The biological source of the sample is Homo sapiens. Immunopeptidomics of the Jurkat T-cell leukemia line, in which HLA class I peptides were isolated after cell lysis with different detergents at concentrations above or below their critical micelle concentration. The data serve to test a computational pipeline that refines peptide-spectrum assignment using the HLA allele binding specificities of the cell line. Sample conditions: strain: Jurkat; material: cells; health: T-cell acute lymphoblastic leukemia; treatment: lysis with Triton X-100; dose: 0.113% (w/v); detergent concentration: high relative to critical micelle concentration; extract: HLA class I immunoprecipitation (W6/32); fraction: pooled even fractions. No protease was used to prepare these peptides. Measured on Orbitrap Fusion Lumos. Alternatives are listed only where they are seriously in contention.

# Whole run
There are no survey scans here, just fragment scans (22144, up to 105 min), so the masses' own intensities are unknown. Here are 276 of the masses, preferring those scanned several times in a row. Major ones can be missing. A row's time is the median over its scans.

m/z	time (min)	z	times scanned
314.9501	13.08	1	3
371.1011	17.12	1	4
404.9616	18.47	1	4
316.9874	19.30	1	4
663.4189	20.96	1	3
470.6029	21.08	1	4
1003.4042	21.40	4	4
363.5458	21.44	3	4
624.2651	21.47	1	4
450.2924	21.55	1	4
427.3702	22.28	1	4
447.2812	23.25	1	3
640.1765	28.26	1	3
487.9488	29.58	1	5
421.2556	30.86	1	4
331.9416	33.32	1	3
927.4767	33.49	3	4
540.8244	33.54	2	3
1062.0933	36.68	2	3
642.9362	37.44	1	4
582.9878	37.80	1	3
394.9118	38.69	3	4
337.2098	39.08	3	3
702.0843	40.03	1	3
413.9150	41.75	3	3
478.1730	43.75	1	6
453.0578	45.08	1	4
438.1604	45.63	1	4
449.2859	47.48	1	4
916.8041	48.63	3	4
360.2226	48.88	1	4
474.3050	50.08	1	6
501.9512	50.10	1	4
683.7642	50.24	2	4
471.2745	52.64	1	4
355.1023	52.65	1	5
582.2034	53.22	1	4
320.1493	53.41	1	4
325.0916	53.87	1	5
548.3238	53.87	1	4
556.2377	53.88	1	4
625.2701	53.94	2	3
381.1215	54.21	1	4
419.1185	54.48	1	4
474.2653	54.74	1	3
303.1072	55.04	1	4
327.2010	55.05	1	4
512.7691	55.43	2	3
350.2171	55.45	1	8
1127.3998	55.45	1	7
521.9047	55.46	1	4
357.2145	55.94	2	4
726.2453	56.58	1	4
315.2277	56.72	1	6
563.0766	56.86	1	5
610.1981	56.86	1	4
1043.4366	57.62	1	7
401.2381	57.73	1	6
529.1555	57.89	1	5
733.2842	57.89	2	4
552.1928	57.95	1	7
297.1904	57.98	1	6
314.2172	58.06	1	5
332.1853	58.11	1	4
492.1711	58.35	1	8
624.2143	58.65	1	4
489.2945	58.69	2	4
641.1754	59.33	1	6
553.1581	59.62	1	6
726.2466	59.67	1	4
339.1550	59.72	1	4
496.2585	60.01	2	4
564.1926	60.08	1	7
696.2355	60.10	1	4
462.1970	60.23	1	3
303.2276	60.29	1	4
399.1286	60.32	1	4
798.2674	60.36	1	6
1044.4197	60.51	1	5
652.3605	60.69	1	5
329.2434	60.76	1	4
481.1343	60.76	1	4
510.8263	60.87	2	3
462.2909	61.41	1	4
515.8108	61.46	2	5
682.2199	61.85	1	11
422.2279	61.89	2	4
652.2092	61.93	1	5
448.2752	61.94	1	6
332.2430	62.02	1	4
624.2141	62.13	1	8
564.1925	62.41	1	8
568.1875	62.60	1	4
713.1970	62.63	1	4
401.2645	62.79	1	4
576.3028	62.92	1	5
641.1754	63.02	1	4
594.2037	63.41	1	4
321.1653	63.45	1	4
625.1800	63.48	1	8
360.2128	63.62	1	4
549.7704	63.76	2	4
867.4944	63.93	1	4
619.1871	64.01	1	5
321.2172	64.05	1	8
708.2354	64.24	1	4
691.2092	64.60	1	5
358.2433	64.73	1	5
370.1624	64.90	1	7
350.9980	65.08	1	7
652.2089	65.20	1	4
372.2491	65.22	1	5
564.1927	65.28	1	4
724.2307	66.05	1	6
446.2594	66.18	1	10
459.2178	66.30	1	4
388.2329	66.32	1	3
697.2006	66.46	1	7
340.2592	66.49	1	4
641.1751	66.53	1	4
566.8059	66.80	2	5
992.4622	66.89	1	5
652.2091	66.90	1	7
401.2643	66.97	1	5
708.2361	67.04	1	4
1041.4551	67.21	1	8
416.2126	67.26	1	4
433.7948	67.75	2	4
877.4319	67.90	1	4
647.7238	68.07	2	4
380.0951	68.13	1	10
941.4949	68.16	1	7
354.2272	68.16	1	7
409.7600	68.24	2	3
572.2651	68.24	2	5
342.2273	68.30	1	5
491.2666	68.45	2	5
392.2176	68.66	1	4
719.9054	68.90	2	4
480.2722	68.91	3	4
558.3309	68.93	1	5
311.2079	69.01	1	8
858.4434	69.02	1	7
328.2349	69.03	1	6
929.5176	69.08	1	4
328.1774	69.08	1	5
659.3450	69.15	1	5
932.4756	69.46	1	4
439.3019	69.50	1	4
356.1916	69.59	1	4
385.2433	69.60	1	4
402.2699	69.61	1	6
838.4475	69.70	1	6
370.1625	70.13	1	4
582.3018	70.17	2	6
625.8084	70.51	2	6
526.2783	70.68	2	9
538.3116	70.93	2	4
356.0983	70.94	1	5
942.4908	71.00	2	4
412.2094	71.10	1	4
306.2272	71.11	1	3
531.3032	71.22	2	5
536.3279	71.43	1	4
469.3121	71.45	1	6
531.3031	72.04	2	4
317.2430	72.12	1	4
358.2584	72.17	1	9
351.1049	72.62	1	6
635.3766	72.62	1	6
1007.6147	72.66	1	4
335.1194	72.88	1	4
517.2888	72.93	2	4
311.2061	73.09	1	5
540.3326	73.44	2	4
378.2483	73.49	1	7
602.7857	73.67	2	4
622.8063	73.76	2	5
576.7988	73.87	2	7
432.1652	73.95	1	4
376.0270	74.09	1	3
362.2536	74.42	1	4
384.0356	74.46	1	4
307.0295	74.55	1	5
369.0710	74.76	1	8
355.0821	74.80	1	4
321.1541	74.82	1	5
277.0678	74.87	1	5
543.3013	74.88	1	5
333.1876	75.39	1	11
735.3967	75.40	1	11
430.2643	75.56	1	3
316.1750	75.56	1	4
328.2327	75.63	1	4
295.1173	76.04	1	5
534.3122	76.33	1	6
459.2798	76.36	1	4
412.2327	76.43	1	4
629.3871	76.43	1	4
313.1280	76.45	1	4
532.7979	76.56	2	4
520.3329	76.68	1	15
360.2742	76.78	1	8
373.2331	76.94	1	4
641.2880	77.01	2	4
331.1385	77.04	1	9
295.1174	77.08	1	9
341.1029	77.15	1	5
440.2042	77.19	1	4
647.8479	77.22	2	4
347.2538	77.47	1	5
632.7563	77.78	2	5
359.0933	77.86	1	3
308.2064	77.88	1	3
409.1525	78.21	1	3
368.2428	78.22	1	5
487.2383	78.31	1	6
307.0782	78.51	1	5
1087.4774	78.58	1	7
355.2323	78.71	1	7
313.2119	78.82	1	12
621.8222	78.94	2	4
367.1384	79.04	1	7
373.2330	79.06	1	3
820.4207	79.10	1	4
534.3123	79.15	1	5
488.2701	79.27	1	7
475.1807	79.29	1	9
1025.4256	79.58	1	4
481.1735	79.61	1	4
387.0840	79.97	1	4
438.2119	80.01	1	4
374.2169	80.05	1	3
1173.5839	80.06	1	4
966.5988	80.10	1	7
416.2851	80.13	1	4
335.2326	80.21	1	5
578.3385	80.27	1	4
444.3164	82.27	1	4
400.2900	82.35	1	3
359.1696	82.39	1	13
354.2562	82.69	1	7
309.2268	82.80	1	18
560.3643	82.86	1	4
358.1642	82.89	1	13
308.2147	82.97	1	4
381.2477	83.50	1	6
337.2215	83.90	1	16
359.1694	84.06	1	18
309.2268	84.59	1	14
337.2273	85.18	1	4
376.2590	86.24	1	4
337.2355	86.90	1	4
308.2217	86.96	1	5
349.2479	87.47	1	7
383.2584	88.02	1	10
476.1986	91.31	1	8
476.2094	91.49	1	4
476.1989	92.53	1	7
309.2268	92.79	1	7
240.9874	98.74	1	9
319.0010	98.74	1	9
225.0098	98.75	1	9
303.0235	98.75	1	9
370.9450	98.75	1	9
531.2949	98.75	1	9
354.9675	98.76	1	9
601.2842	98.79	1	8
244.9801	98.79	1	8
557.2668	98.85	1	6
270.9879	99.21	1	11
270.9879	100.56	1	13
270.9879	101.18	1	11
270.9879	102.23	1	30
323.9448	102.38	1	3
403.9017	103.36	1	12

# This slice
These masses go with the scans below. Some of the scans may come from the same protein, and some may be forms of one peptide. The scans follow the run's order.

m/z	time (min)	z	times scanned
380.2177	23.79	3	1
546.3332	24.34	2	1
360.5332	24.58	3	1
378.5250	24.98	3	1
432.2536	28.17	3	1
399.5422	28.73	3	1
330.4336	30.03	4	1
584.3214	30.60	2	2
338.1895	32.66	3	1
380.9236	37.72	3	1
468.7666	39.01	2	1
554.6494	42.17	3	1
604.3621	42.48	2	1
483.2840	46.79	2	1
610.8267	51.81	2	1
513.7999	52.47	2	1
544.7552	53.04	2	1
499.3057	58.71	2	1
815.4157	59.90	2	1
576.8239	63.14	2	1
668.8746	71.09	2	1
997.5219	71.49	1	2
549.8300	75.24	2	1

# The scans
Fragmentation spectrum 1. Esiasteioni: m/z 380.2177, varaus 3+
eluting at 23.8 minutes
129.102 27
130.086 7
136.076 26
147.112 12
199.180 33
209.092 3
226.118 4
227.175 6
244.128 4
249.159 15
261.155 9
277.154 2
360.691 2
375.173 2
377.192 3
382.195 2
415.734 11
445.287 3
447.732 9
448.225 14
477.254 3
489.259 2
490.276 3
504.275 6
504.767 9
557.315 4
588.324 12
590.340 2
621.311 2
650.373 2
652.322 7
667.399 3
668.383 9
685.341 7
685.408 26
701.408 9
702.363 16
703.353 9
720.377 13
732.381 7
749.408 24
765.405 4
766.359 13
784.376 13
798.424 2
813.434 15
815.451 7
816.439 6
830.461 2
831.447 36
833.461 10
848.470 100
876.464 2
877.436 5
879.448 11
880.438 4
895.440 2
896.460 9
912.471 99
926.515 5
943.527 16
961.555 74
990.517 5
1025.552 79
Labelled peaks: 147.112 [y1], 261.155 [y2], 749.408 [y6], 912.471 [y7], 1025.552 [y8], 227.175 [b2], 129.102 [y1-H2O], 130.086 [y1-NH3], 244.128 [y2-NH3], 685.408 [y6-CH4SO], 848.470 [y7-CH4SO], 895.440 [y7-NH3], 448.225 [y7-NH3(2+)], 961.555 [y8-CH4SO], 504.767 [y8-NH3(2+)], 732.381 [b6-H2O], 199.180 [a2], 377.192 [int YGR], 489.259 [int GRM[Oxidation]K], 490.276 [int LYGR], 136.076 [Y immonium]
Likeliest peptide: ILYGRM[Oxidation]KNK, confident, 99%
Protein: Small subunit processome component 20 homolog (UTP20, O75691)

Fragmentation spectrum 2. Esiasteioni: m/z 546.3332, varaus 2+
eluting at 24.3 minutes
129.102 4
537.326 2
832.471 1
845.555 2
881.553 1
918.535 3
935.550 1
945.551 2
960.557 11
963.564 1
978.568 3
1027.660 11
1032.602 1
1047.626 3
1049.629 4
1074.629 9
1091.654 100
Labelled peaks: 845.555 [y7], 832.471 [b7], 945.551 [b8], 129.102 [y1-H2O], 881.553 [b8-CH4SO], 537.326 [p-H2O(2+)], 1091.654 [p]
Likeliest peptide: VM[Oxidation]SKRTILK, probable, 90%
Protein: Large ribosomal subunit protein mL42 (MRPL42, Q9Y6G3)

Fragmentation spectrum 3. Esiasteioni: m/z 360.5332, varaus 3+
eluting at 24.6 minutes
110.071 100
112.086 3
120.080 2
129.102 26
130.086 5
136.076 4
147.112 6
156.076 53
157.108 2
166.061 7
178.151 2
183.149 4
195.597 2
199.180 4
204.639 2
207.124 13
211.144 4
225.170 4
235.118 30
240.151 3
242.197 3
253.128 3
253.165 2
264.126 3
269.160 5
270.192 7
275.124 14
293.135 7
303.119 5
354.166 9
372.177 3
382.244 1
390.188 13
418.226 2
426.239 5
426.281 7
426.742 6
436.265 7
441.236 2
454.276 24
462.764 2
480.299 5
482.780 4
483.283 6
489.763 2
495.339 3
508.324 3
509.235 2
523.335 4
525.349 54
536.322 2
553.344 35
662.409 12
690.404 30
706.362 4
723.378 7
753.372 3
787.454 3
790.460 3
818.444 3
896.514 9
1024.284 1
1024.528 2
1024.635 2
Labelled peaks: 156.076 [y1], 293.135 [y2], 390.188 [y3], 195.597 [y3(2+)], 264.126 [y4(2+)], 270.192 [b2], 454.276 [b4], 553.344 [b5], 690.404 [b6], 787.454 [b7], 462.764 [b8(2+)], 275.124 [y2-H2O], 372.177 [y3-H2O], 509.235 [y4-H2O], 253.165 [b2-NH3], 436.265 [b4-H2O], 536.322 [b5-NH3], 242.197 [a2], 426.281 [a4], 525.349 [a5], 662.409 [a6], 183.149 [int LP-CO], 207.124 [int HP-CO], 211.144 [int LP], 235.118 [int HP], 110.071 [H immonium], 112.086 [R-NH3 immonium]
Likeliest peptide: RLPSVHPHH, confident, 99%
Protein: UDP-N-acetylglucosamine--peptide N-acetylglucosaminyltransferase 110 kDa subunit (OGT, O15294)

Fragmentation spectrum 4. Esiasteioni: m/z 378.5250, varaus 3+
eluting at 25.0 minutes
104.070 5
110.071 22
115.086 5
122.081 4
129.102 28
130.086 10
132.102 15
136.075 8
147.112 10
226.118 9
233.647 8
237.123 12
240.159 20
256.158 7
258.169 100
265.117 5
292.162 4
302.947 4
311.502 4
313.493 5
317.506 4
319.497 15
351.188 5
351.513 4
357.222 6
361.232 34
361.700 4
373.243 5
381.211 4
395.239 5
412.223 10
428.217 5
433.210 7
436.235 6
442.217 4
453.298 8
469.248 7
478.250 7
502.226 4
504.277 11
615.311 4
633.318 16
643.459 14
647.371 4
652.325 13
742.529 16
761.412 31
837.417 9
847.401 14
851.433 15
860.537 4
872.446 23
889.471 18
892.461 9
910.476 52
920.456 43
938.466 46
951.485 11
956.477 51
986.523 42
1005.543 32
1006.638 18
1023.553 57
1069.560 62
Labelled peaks: 132.102 [y1], 504.277 [y4], 633.318 [y5], 761.412 [y6], 381.211 [y6(2+)], 889.471 [y7], 986.523 [y8], 615.311 [y5-H2O], 872.446 [y7-NH3], 436.235 [y7-H2O(2+)], 851.433 [b7-CH4SO], 938.466 [b8-CH4SO]
Likeliest peptide: M[Oxidation]PQKERESI, confident, 99%
Protein: Eukaryotic initiation factor 4A-III (EIF4A3, P38919)

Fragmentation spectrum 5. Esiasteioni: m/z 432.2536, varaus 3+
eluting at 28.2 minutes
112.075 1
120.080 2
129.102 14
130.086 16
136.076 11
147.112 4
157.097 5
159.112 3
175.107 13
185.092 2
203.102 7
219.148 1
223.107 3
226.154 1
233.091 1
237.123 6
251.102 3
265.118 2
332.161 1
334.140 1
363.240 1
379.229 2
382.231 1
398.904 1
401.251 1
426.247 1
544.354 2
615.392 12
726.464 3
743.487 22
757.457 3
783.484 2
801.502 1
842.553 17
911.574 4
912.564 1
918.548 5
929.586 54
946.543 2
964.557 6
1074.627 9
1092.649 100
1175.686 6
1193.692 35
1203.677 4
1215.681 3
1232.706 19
Labelled peaks: 147.112 [y1], 544.354 [y4], 615.392 [y5], 743.487 [y6], 842.553 [y7], 929.586 [y8], 1092.649 [y9], 1193.692 [y10], 203.102 [b2], 129.102 [y1-H2O], 130.086 [y1-NH3], 726.464 [y6-NH3], 911.574 [y8-H2O], 912.564 [y8-NH3], 1175.686 [y10-H2O], 185.092 [b2-H2O], 175.107 [a2], 426.247 [p-H2O(3+)], 223.107 [int YS-CO], 233.091 [int YS-H2O], 237.123 [int TY-CO], 251.102 [int YS], 265.118 [int TY], 136.076 [Y immonium]
Likeliest peptide: TTYSVKARQLK, confident, 99%
Protein: Serine/threonine-protein kinase Nek4 (NEK4, P51957)

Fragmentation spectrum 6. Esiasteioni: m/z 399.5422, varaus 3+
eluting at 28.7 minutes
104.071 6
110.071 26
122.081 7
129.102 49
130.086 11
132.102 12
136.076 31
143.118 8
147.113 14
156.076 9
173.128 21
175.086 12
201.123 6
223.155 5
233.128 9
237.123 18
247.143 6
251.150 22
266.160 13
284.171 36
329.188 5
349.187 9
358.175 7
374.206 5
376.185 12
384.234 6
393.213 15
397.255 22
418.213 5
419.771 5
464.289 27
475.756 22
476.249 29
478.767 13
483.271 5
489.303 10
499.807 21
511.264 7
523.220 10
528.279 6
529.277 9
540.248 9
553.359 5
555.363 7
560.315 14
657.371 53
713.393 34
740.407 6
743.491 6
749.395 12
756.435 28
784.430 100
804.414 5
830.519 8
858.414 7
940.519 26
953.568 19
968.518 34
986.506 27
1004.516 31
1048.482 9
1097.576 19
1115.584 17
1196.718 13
Labelled peaks: 147.113 [y1], 284.171 [y2], 397.255 [y3], 560.315 [y4], 657.371 [y5], 329.188 [y5(2+)], 393.213 [b3], 540.248 [b4], 129.102 [y1-H2O], 130.086 [y1-NH3], 266.160 [y2-H2O], 740.407 [y6-CH4SO], 1004.516 [y8-CH4SO], 376.185 [b3-NH3], 476.249 [b4-CH4SO], 523.220 [b4-NH3], 986.506 [b8-CH4SO], 374.206 [int PYL], 511.264 [int PYLH], 110.071 [H immonium], 136.076 [Y immonium]
Likeliest peptide: KTYM[Oxidation]PYLHK, confident, 99%
Protein: Beta-galactosidase-1-like protein 3 (GLB1L3, Q8NCI6)

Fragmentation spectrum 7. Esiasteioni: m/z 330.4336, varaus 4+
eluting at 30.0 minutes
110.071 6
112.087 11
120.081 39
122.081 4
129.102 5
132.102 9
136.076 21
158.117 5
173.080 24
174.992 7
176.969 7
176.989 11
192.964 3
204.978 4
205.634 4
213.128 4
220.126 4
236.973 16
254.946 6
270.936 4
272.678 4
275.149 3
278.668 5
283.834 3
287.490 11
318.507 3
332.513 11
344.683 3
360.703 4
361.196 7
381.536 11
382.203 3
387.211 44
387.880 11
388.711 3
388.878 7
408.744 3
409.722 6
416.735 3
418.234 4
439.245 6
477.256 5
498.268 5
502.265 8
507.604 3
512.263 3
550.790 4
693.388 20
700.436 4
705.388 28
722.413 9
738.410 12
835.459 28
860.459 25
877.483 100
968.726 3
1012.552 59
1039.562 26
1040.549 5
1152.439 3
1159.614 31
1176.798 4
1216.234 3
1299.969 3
Labelled peaks: 132.102 [y1], 205.634 [b3(2+)], 361.196 [b6(2+)], 877.483 [b7], 439.245 [b7(2+)], 1040.549 [b8], 860.459 [b7-NH3], 512.263 [b8-NH3(2+)], 1012.552 [a8], 110.071 [H immonium], 112.087 [R-NH3 immonium], 120.081 [F immonium], 136.076 [Y immonium]
Likeliest peptide: RPRSSHRYFL, confident, 99%
Protein: Ribonuclease H2 subunit A (RNASEH2A, O75792)

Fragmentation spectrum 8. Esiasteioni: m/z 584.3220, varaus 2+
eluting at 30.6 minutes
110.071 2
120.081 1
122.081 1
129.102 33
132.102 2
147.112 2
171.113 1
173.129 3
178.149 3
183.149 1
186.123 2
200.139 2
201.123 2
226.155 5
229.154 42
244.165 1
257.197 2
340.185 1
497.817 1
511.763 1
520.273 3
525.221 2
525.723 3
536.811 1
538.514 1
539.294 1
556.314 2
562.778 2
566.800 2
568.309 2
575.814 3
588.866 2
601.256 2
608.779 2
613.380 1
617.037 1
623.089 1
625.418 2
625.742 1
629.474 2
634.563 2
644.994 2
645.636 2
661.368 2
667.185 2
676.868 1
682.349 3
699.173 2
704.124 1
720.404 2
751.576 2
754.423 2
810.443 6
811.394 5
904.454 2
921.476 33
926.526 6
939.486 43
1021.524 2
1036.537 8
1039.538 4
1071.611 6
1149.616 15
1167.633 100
Labelled peaks: 132.102 [y1], 229.154 [y2], 1039.538 [y9], 520.273 [y9(2+)], 226.155 [b2], 568.309 [b5], 682.349 [b6], 810.443 [b7], 939.486 [b8], 1036.537 [b9], 340.185 [y3-H2O], 811.394 [y7-H2O], 1021.524 [y9-H2O], 511.763 [y9-NH3(2+)], 921.476 [b8-H2O], 1167.633 [p]
Likeliest peptide: KPINDNKEPL, confident, 99%
Protein: Platelet endothelial cell adhesion molecule (PECAM1, P16284)

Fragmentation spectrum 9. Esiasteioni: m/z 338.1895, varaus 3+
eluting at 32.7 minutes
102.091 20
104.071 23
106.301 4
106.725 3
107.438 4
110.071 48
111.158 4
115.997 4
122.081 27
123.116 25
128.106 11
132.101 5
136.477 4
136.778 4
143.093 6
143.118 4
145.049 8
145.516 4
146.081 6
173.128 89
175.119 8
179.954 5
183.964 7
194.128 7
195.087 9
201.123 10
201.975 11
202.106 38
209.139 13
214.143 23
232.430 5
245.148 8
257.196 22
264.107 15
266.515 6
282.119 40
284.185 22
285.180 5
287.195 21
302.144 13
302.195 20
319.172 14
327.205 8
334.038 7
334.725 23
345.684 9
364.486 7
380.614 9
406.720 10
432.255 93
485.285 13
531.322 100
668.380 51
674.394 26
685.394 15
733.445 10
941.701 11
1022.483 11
Labelled peaks: 175.119 [y1], 319.172 [y3], 432.255 [y4], 531.322 [y5], 668.380 [y6], 406.720 [y8(2+)], 201.123 [b2], 302.144 [y3-NH3], 173.128 [a2], 195.087 [int GH], 264.107 [int SGH-H2O], 282.119 [int SGH], 110.071 [H immonium]
Likeliest peptide: SISGHVLSGR, confident, 99%
Protein: Deformed epidermal autoregulatory factor 1 homolog (DEAF1, O75398)

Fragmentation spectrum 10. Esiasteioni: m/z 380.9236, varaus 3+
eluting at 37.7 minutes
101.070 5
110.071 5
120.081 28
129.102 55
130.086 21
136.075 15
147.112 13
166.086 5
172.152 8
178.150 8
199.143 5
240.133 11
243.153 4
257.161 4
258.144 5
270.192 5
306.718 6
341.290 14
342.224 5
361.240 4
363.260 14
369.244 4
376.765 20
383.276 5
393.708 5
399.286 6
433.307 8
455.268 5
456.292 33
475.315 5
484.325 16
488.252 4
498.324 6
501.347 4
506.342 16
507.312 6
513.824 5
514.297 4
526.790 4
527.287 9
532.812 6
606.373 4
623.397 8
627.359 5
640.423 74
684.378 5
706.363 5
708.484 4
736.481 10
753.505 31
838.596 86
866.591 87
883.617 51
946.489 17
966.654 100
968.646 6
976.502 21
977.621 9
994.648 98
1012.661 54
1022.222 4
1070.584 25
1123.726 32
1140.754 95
Labelled peaks: 147.112 [y1], 270.192 [b2], 383.276 [b3], 484.325 [b4], 640.423 [b5], 753.505 [b6], 866.591 [b7], 994.648 [b8], 129.102 [y1-H2O], 130.086 [y1-NH3], 257.161 [y2-H2O], 258.144 [y2-NH3], 623.397 [b5-NH3], 736.481 [b6-NH3], 977.621 [b8-NH3], 838.596 [a7], 966.654 [a8], 1140.754 [p], 101.070 [Q immonium]
Likeliest peptide: RLLTRILQK, confident, 99%
Protein: COMM domain-containing protein 10 (COMMD10, Q9Y6G5)

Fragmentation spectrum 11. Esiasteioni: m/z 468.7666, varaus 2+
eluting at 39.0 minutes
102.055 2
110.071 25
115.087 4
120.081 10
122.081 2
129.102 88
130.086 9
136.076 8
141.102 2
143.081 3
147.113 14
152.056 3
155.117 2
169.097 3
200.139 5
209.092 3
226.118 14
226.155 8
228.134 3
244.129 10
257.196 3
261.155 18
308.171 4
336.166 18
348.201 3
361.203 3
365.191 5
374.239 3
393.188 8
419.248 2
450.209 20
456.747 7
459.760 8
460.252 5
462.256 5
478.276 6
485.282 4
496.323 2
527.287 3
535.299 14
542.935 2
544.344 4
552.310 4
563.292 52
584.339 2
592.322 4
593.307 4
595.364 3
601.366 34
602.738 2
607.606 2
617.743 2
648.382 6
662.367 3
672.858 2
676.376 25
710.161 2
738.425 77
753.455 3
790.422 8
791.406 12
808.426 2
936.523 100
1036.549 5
Labelled peaks: 147.113 [y1], 374.239 [y4], 601.366 [y6], 738.425 [y7], 336.166 [b3], 563.292 [b5], 662.367 [b6], 790.422 [b8], 129.102 [y1-H2O], 130.086 [y1-NH3], 584.339 [y6-NH3], 361.203 [y7-NH3(2+)], 308.171 [a3], 535.299 [a5], 459.760 [p-H2O(2+)], 460.252 [p-NH3(2+)], 936.523 [p], 228.134 [int VAG], 365.191 [int HVQ], 110.071 [H immonium]
Likeliest peptide: TPHVQVAGK, probable, 90%
Protein: Rho GTPase-activating protein 6 (ARHGAP6, O43182)

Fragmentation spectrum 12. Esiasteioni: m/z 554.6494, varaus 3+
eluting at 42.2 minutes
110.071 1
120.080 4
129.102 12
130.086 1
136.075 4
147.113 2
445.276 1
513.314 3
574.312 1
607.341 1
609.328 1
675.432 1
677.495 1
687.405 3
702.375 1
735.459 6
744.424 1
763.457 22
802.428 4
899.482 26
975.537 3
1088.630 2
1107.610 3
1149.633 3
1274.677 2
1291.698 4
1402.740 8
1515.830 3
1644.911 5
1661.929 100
Labelled peaks: 147.113 [y1], 445.276 [y4], 574.312 [y5], 687.405 [y6], 802.428 [y7], 899.482 [y8], 1149.633 [y10], 513.314 [b4], 763.457 [b6], 975.537 [b8], 1088.630 [b9], 609.328 [b10(2+)], 1274.677 [b11], 1402.740 [b12], 1515.830 [b13], 129.102 [y1-H2O], 130.086 [y1-NH3], 702.375 [y12-NH3(2+)], 735.459 [a6], 1661.929 [p], 110.071 [H immonium]
Likeliest peptide: KLRDLHPDLEGQLK, confident, 99%
Protein: UDP-glucose:glycoprotein glucosyltransferase 1 (UGGT1, Q9NYU2)

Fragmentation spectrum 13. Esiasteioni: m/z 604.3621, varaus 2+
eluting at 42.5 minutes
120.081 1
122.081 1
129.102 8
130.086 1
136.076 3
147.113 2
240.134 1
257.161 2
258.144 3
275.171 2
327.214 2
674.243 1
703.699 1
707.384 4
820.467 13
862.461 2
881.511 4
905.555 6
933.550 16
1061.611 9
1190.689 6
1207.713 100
Labelled peaks: 147.113 [y1], 275.171 [y2], 881.511 [y8], 327.214 [b3], 707.384 [b7], 820.467 [b8], 933.550 [b9], 1061.611 [b10], 129.102 [y1-H2O], 130.086 [y1-NH3], 257.161 [y2-H2O], 258.144 [y2-NH3], 905.555 [a9], 1207.713 [p]
Likeliest peptide: GLRPGPELIQK, confident, 99%
Protein: Queuine tRNA-ribosyltransferase catalytic subunit 1 (QTRT1, Q9BXR0)

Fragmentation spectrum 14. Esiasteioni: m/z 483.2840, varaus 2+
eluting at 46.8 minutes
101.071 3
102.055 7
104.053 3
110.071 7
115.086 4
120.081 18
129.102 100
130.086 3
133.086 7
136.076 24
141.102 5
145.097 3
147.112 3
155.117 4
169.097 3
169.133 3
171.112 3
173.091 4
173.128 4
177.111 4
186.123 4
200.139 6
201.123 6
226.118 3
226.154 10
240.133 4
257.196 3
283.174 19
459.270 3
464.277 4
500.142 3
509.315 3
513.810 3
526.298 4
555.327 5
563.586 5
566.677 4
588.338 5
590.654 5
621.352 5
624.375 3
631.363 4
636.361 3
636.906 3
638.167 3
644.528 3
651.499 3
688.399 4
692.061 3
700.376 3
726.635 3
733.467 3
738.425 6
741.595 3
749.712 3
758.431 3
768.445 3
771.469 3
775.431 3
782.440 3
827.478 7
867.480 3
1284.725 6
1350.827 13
Labelled peaks: no assignments
Likeliest peptide: none found

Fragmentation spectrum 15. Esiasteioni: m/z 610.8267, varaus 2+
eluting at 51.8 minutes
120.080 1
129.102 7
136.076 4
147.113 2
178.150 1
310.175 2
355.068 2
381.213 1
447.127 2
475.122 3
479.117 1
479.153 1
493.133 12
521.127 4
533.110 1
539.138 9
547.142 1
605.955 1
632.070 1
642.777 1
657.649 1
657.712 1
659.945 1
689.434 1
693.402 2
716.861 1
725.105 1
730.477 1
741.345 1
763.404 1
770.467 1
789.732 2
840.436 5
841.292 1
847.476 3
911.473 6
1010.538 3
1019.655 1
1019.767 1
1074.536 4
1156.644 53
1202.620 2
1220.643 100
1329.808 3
Labelled peaks: 147.113 [y1], 310.175 [y2], 381.213 [y3], 693.402 [b6], 840.436 [b7], 911.473 [b8], 1074.536 [b9], 129.102 [y1-H2O], 847.476 [b8-CH4SO], 1010.538 [b9-CH4SO], 1220.643 [p], 136.076 [Y immonium]
Likeliest peptide: [Gln->pyro-Glu]-QLRAQIM[Oxidation]AYK, probable, 90%
Protein: SWI/SNF-related matrix-associated actin-dependent regulator of chromatin subfamily A member 4 (SMARCA4, P51532)

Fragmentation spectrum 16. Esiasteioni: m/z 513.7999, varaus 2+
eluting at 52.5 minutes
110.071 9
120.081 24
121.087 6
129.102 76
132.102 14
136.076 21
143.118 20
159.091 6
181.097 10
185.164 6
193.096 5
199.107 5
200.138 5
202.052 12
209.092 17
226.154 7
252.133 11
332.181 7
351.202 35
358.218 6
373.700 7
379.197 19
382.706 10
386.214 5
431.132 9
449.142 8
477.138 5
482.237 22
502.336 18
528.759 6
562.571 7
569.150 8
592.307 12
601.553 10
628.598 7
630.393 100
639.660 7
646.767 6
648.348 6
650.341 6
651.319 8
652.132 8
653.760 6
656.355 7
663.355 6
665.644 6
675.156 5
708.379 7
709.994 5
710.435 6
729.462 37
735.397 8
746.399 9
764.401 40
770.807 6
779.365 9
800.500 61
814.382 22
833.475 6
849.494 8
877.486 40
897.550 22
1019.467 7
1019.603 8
Labelled peaks: 132.102 [y1], 502.336 [y4], 630.393 [y5], 729.462 [y6], 800.500 [y7], 897.550 [y8], 209.092 [b2-H2O], 379.197 [b4-H2O], 663.355 [b6-H2O], 332.181 [b6-H2O(2+)], 764.401 [b7-H2O], 382.706 [b7-H2O(2+)], 877.486 [b8-H2O], 199.107 [a2], 386.214 [int QRT]
Likeliest peptide: EPAVQRTLL, confident, 99%
Protein: CD99 antigen (CD99, P14209)

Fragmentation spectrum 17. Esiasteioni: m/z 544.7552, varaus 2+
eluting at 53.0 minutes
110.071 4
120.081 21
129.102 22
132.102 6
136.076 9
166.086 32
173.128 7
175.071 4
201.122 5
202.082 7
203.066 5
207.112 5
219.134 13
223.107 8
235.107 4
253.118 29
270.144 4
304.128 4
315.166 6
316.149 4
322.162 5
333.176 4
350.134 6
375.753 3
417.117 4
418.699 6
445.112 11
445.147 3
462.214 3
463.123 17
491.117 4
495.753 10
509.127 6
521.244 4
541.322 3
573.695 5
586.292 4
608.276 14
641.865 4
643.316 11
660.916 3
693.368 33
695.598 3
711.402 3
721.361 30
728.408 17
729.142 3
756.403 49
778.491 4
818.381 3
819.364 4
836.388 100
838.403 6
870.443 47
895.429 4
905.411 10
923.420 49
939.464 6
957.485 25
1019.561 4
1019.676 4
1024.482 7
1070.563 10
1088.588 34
Labelled peaks: 166.086 [y1], 253.118 [y2], 838.403 [y7], 521.244 [b4], 608.276 [b5], 721.361 [b6], 836.388 [b7], 418.699 [b7(2+)], 923.420 [b8], 462.214 [b8(2+)], 235.107 [y2-H2O], 350.134 [y3-H2O], 818.381 [b7-H2O], 819.364 [b7-NH3], 905.411 [b8-H2O], 223.107 [a2], 693.368 [a6], 895.429 [a8], 173.128 [int SL-CO], 175.071 [int DS-CO], 201.122 [int SL], 202.082 [int NS], 203.066 [int DS], 315.166 [int NSL], 316.149 [int SLD], 120.081 [F immonium], 136.076 [Y immonium]
Likeliest peptide: SYRNSLDSF, confident, 99%
Protein: DBIRD complex subunit ZNF326 (ZNF326, Q5BKZ1)

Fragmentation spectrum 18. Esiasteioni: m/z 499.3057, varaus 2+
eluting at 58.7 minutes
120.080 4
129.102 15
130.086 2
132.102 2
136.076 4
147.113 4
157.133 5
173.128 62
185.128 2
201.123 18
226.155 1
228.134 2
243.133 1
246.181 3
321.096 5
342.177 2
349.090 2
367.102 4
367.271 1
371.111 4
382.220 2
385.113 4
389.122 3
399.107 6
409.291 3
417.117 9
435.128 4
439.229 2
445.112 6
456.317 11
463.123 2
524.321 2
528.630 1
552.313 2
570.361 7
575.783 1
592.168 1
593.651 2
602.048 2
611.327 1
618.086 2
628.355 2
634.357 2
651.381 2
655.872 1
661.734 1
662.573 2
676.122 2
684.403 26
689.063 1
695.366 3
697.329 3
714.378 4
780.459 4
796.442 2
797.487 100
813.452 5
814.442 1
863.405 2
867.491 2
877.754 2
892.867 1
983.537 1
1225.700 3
Labelled peaks: 147.113 [y1], 246.181 [y2], 456.317 [y4], 570.361 [y5], 684.403 [y6], 797.487 [y7], 201.123 [b2], 129.102 [y1-H2O], 130.086 [y1-NH3], 780.459 [y7-NH3], 173.128 [a2], 228.134 [int LN], 342.177 [int LNN], 439.229 [int LNNP]
Likeliest peptide: SILNNPIVK, confident, 99%
Protein: DBIRD complex subunit ZNF326 (ZNF326, Q5BKZ1)

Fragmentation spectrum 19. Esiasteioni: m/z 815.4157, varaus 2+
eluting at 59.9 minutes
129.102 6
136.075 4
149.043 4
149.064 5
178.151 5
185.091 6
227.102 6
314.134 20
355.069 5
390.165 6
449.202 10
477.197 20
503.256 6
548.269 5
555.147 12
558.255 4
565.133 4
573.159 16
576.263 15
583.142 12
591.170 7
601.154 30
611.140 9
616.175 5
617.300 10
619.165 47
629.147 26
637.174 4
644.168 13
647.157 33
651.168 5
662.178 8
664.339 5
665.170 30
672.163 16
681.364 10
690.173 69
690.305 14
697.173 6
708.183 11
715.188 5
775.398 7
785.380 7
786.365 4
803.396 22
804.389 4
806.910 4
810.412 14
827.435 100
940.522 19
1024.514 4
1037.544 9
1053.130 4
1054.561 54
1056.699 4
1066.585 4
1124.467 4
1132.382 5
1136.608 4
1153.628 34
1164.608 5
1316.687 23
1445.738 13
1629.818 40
Labelled peaks: 503.256 [y5], 617.300 [y6], 827.435 [y8], 940.522 [y9], 1054.561 [y10], 1153.628 [y11], 1316.687 [y12], 1445.738 [y13], 185.091 [b2], 314.134 [b3], 477.197 [b4], 576.263 [b5], 690.305 [b6], 803.396 [b7], 810.412 [y8-NH3], 1037.544 [y10-NH3], 1136.608 [y11-NH3], 558.255 [b5-H2O], 785.380 [b7-H2O], 786.365 [b7-NH3], 449.202 [a4], 548.269 [a5], 775.398 [a7], 1629.818 [p], 227.102 [int PE], 390.165 [int PEY], 136.075 [Y immonium]
Likeliest peptide: SPEYVNLPINGNGKQ, confident, 99%
Protein: Glutathione S-transferase P (GSTP1, P09211)

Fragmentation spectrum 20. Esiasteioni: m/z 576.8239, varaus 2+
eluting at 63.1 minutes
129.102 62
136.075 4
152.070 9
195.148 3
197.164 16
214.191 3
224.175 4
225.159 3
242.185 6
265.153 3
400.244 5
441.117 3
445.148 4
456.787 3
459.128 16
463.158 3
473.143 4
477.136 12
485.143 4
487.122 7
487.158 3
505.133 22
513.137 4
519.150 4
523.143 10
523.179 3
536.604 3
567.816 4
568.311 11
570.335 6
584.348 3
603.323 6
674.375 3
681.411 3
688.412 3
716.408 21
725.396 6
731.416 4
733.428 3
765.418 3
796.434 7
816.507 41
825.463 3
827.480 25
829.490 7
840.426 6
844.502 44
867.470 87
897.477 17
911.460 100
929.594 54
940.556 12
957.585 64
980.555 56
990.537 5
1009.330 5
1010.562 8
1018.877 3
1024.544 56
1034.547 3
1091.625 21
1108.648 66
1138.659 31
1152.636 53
Labelled peaks: no assignments
Likeliest peptide: no confident match

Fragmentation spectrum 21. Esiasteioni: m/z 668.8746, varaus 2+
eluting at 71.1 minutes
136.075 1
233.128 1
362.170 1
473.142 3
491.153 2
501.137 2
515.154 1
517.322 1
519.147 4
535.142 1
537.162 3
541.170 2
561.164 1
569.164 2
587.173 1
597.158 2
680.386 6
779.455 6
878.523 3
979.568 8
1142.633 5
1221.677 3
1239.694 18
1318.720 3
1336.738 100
Labelled peaks: 517.322 [y4], 680.386 [y5], 779.455 [y6], 878.523 [y7], 979.568 [y8], 1142.633 [y9], 1239.694 [y10], 1221.677 [y10-H2O], 1336.738 [p], 362.170 [int PYT], 136.075 [Y immonium]
Likeliest peptide: PPYTVVYFPVR-[Amidated], confident, 99%
Protein: Glutathione S-transferase P (GSTP1, P09211)

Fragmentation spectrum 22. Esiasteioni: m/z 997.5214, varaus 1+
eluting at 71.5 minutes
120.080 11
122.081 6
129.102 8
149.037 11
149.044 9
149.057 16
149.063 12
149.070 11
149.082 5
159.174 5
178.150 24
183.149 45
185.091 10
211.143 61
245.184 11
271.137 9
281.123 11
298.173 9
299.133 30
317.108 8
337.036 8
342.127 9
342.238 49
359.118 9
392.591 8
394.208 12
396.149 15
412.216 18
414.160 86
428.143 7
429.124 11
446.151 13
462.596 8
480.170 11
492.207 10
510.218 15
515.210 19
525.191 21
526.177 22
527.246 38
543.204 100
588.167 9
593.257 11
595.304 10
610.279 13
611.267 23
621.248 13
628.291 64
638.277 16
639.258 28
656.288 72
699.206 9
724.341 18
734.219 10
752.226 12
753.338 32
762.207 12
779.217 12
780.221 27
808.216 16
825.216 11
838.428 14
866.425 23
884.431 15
Labelled peaks: 245.184 [y2], 342.238 [y3], 884.431 [y8], 211.143 [b2], 298.173 [b3], 412.216 [b4], 527.246 [b5], 656.288 [b6], 753.338 [b7], 866.425 [b8], 394.208 [b4-H2O], 510.218 [b5-NH3], 638.277 [b6-H2O], 639.258 [b6-NH3], 183.149 [a2], 628.291 [a6], 838.428 [a8], 281.123 [int PSN-H2O], 299.133 [int PSN], 317.108 [int SND], 342.127 [int DEP], 359.118 [int NDE], 414.160 [int PSND], 446.151 [int SNDE], 543.204 [int PSNDE]
Likeliest peptide: LPSNDEPIL, confident, 99%
Protein: Phosphatidylinositol 4-phosphate 3-kinase C2 domain-containing subunit alpha (PIK3C2A, O00443)

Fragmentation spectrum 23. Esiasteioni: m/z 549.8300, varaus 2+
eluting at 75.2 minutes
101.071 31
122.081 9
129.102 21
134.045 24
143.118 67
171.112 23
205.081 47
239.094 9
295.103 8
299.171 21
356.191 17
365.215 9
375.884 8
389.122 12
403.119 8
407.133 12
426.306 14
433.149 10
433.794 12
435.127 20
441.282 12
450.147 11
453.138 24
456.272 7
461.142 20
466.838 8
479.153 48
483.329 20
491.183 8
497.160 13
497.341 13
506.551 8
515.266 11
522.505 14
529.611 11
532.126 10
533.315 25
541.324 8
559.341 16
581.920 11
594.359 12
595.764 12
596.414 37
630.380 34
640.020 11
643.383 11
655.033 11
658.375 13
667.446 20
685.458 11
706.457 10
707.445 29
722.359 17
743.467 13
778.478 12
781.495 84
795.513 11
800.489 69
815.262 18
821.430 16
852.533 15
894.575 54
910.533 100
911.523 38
Labelled peaks: 134.045 [y1], 205.081 [y2], 559.341 [y5], 630.380 [y6], 743.467 [y7], 800.489 [y8], 171.112 [b2], 299.171 [b3], 356.191 [b4], 781.495 [b8], 894.575 [b9], 910.533 [y9-H2O], 911.523 [y9-NH3], 143.118 [a2], 426.306 [int LAKL], 101.071 [Q immonium]
Likeliest peptide: GIQGLAKLIAD, confident, 99%
Protein: Flap endonuclease 1 (FEN1, P39748)

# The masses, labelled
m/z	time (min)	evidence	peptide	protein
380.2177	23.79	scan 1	ILYGRM[Oxidation]KNK	UTP20
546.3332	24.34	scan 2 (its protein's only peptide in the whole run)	VM[Oxidation]SKRTILK	MRPL42 (rests on one peptide)
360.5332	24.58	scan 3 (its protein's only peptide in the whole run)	RLPSVHPHH	OGT (rests on one peptide)
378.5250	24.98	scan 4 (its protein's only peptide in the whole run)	M[Oxidation]PQKERESI	EIF4A3 (rests on one peptide)
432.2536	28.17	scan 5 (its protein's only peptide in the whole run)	TTYSVKARQLK	NEK4 (rests on one peptide)
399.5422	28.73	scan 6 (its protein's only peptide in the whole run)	KTYM[Oxidation]PYLHK	GLB1L3 (rests on one peptide)
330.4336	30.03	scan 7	RPRSSHRYFL	RNASEH2A
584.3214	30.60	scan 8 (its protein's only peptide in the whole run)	KPINDNKEPL	PECAM1 (rests on one peptide)
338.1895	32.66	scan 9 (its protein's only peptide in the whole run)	SISGHVLSGR	DEAF1 (rests on one peptide)
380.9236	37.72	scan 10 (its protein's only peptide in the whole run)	RLLTRILQK	COMMD10 (rests on one peptide)
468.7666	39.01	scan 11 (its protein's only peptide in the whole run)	TPHVQVAGK	ARHGAP6 (rests on one peptide)
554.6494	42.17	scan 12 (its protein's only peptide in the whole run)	KLRDLHPDLEGQLK	UGGT1 (rests on one peptide)
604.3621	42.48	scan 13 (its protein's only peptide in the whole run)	GLRPGPELIQK	QTRT1 (rests on one peptide)
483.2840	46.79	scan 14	no label	-
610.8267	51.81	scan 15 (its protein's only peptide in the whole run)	[Gln->pyro-Glu]-QLRAQIM[Oxidation]AYK	SMARCA4 (rests on one peptide)
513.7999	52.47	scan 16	EPAVQRTLL	CD99
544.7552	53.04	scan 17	SYRNSLDSF	ZNF326
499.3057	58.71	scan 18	SILNNPIVK	ZNF326
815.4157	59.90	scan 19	SPEYVNLPINGNGKQ	GSTP1
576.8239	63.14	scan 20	no label	-
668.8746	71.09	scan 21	PPYTVVYFPVR-[Amidated]	GSTP1
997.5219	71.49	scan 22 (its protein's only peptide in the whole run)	LPSNDEPIL	PIK3C2A (rests on one peptide)
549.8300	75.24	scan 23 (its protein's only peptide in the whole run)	GIQGLAKLIAD	FEN1 (rests on one peptide)

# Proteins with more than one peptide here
- Scans 17 and 18: 2 peptides of DBIRD complex subunit ZNF326 (ZNF326, Q5BKZ1). These scans cover residues 114-122 and 451-459 of its 582 residues.
- Scans 19 and 21: 2 peptides of Glutathione S-transferase P (GSTP1, P09211). These scans cover residues 2-12 and 196-210 of its 210 residues.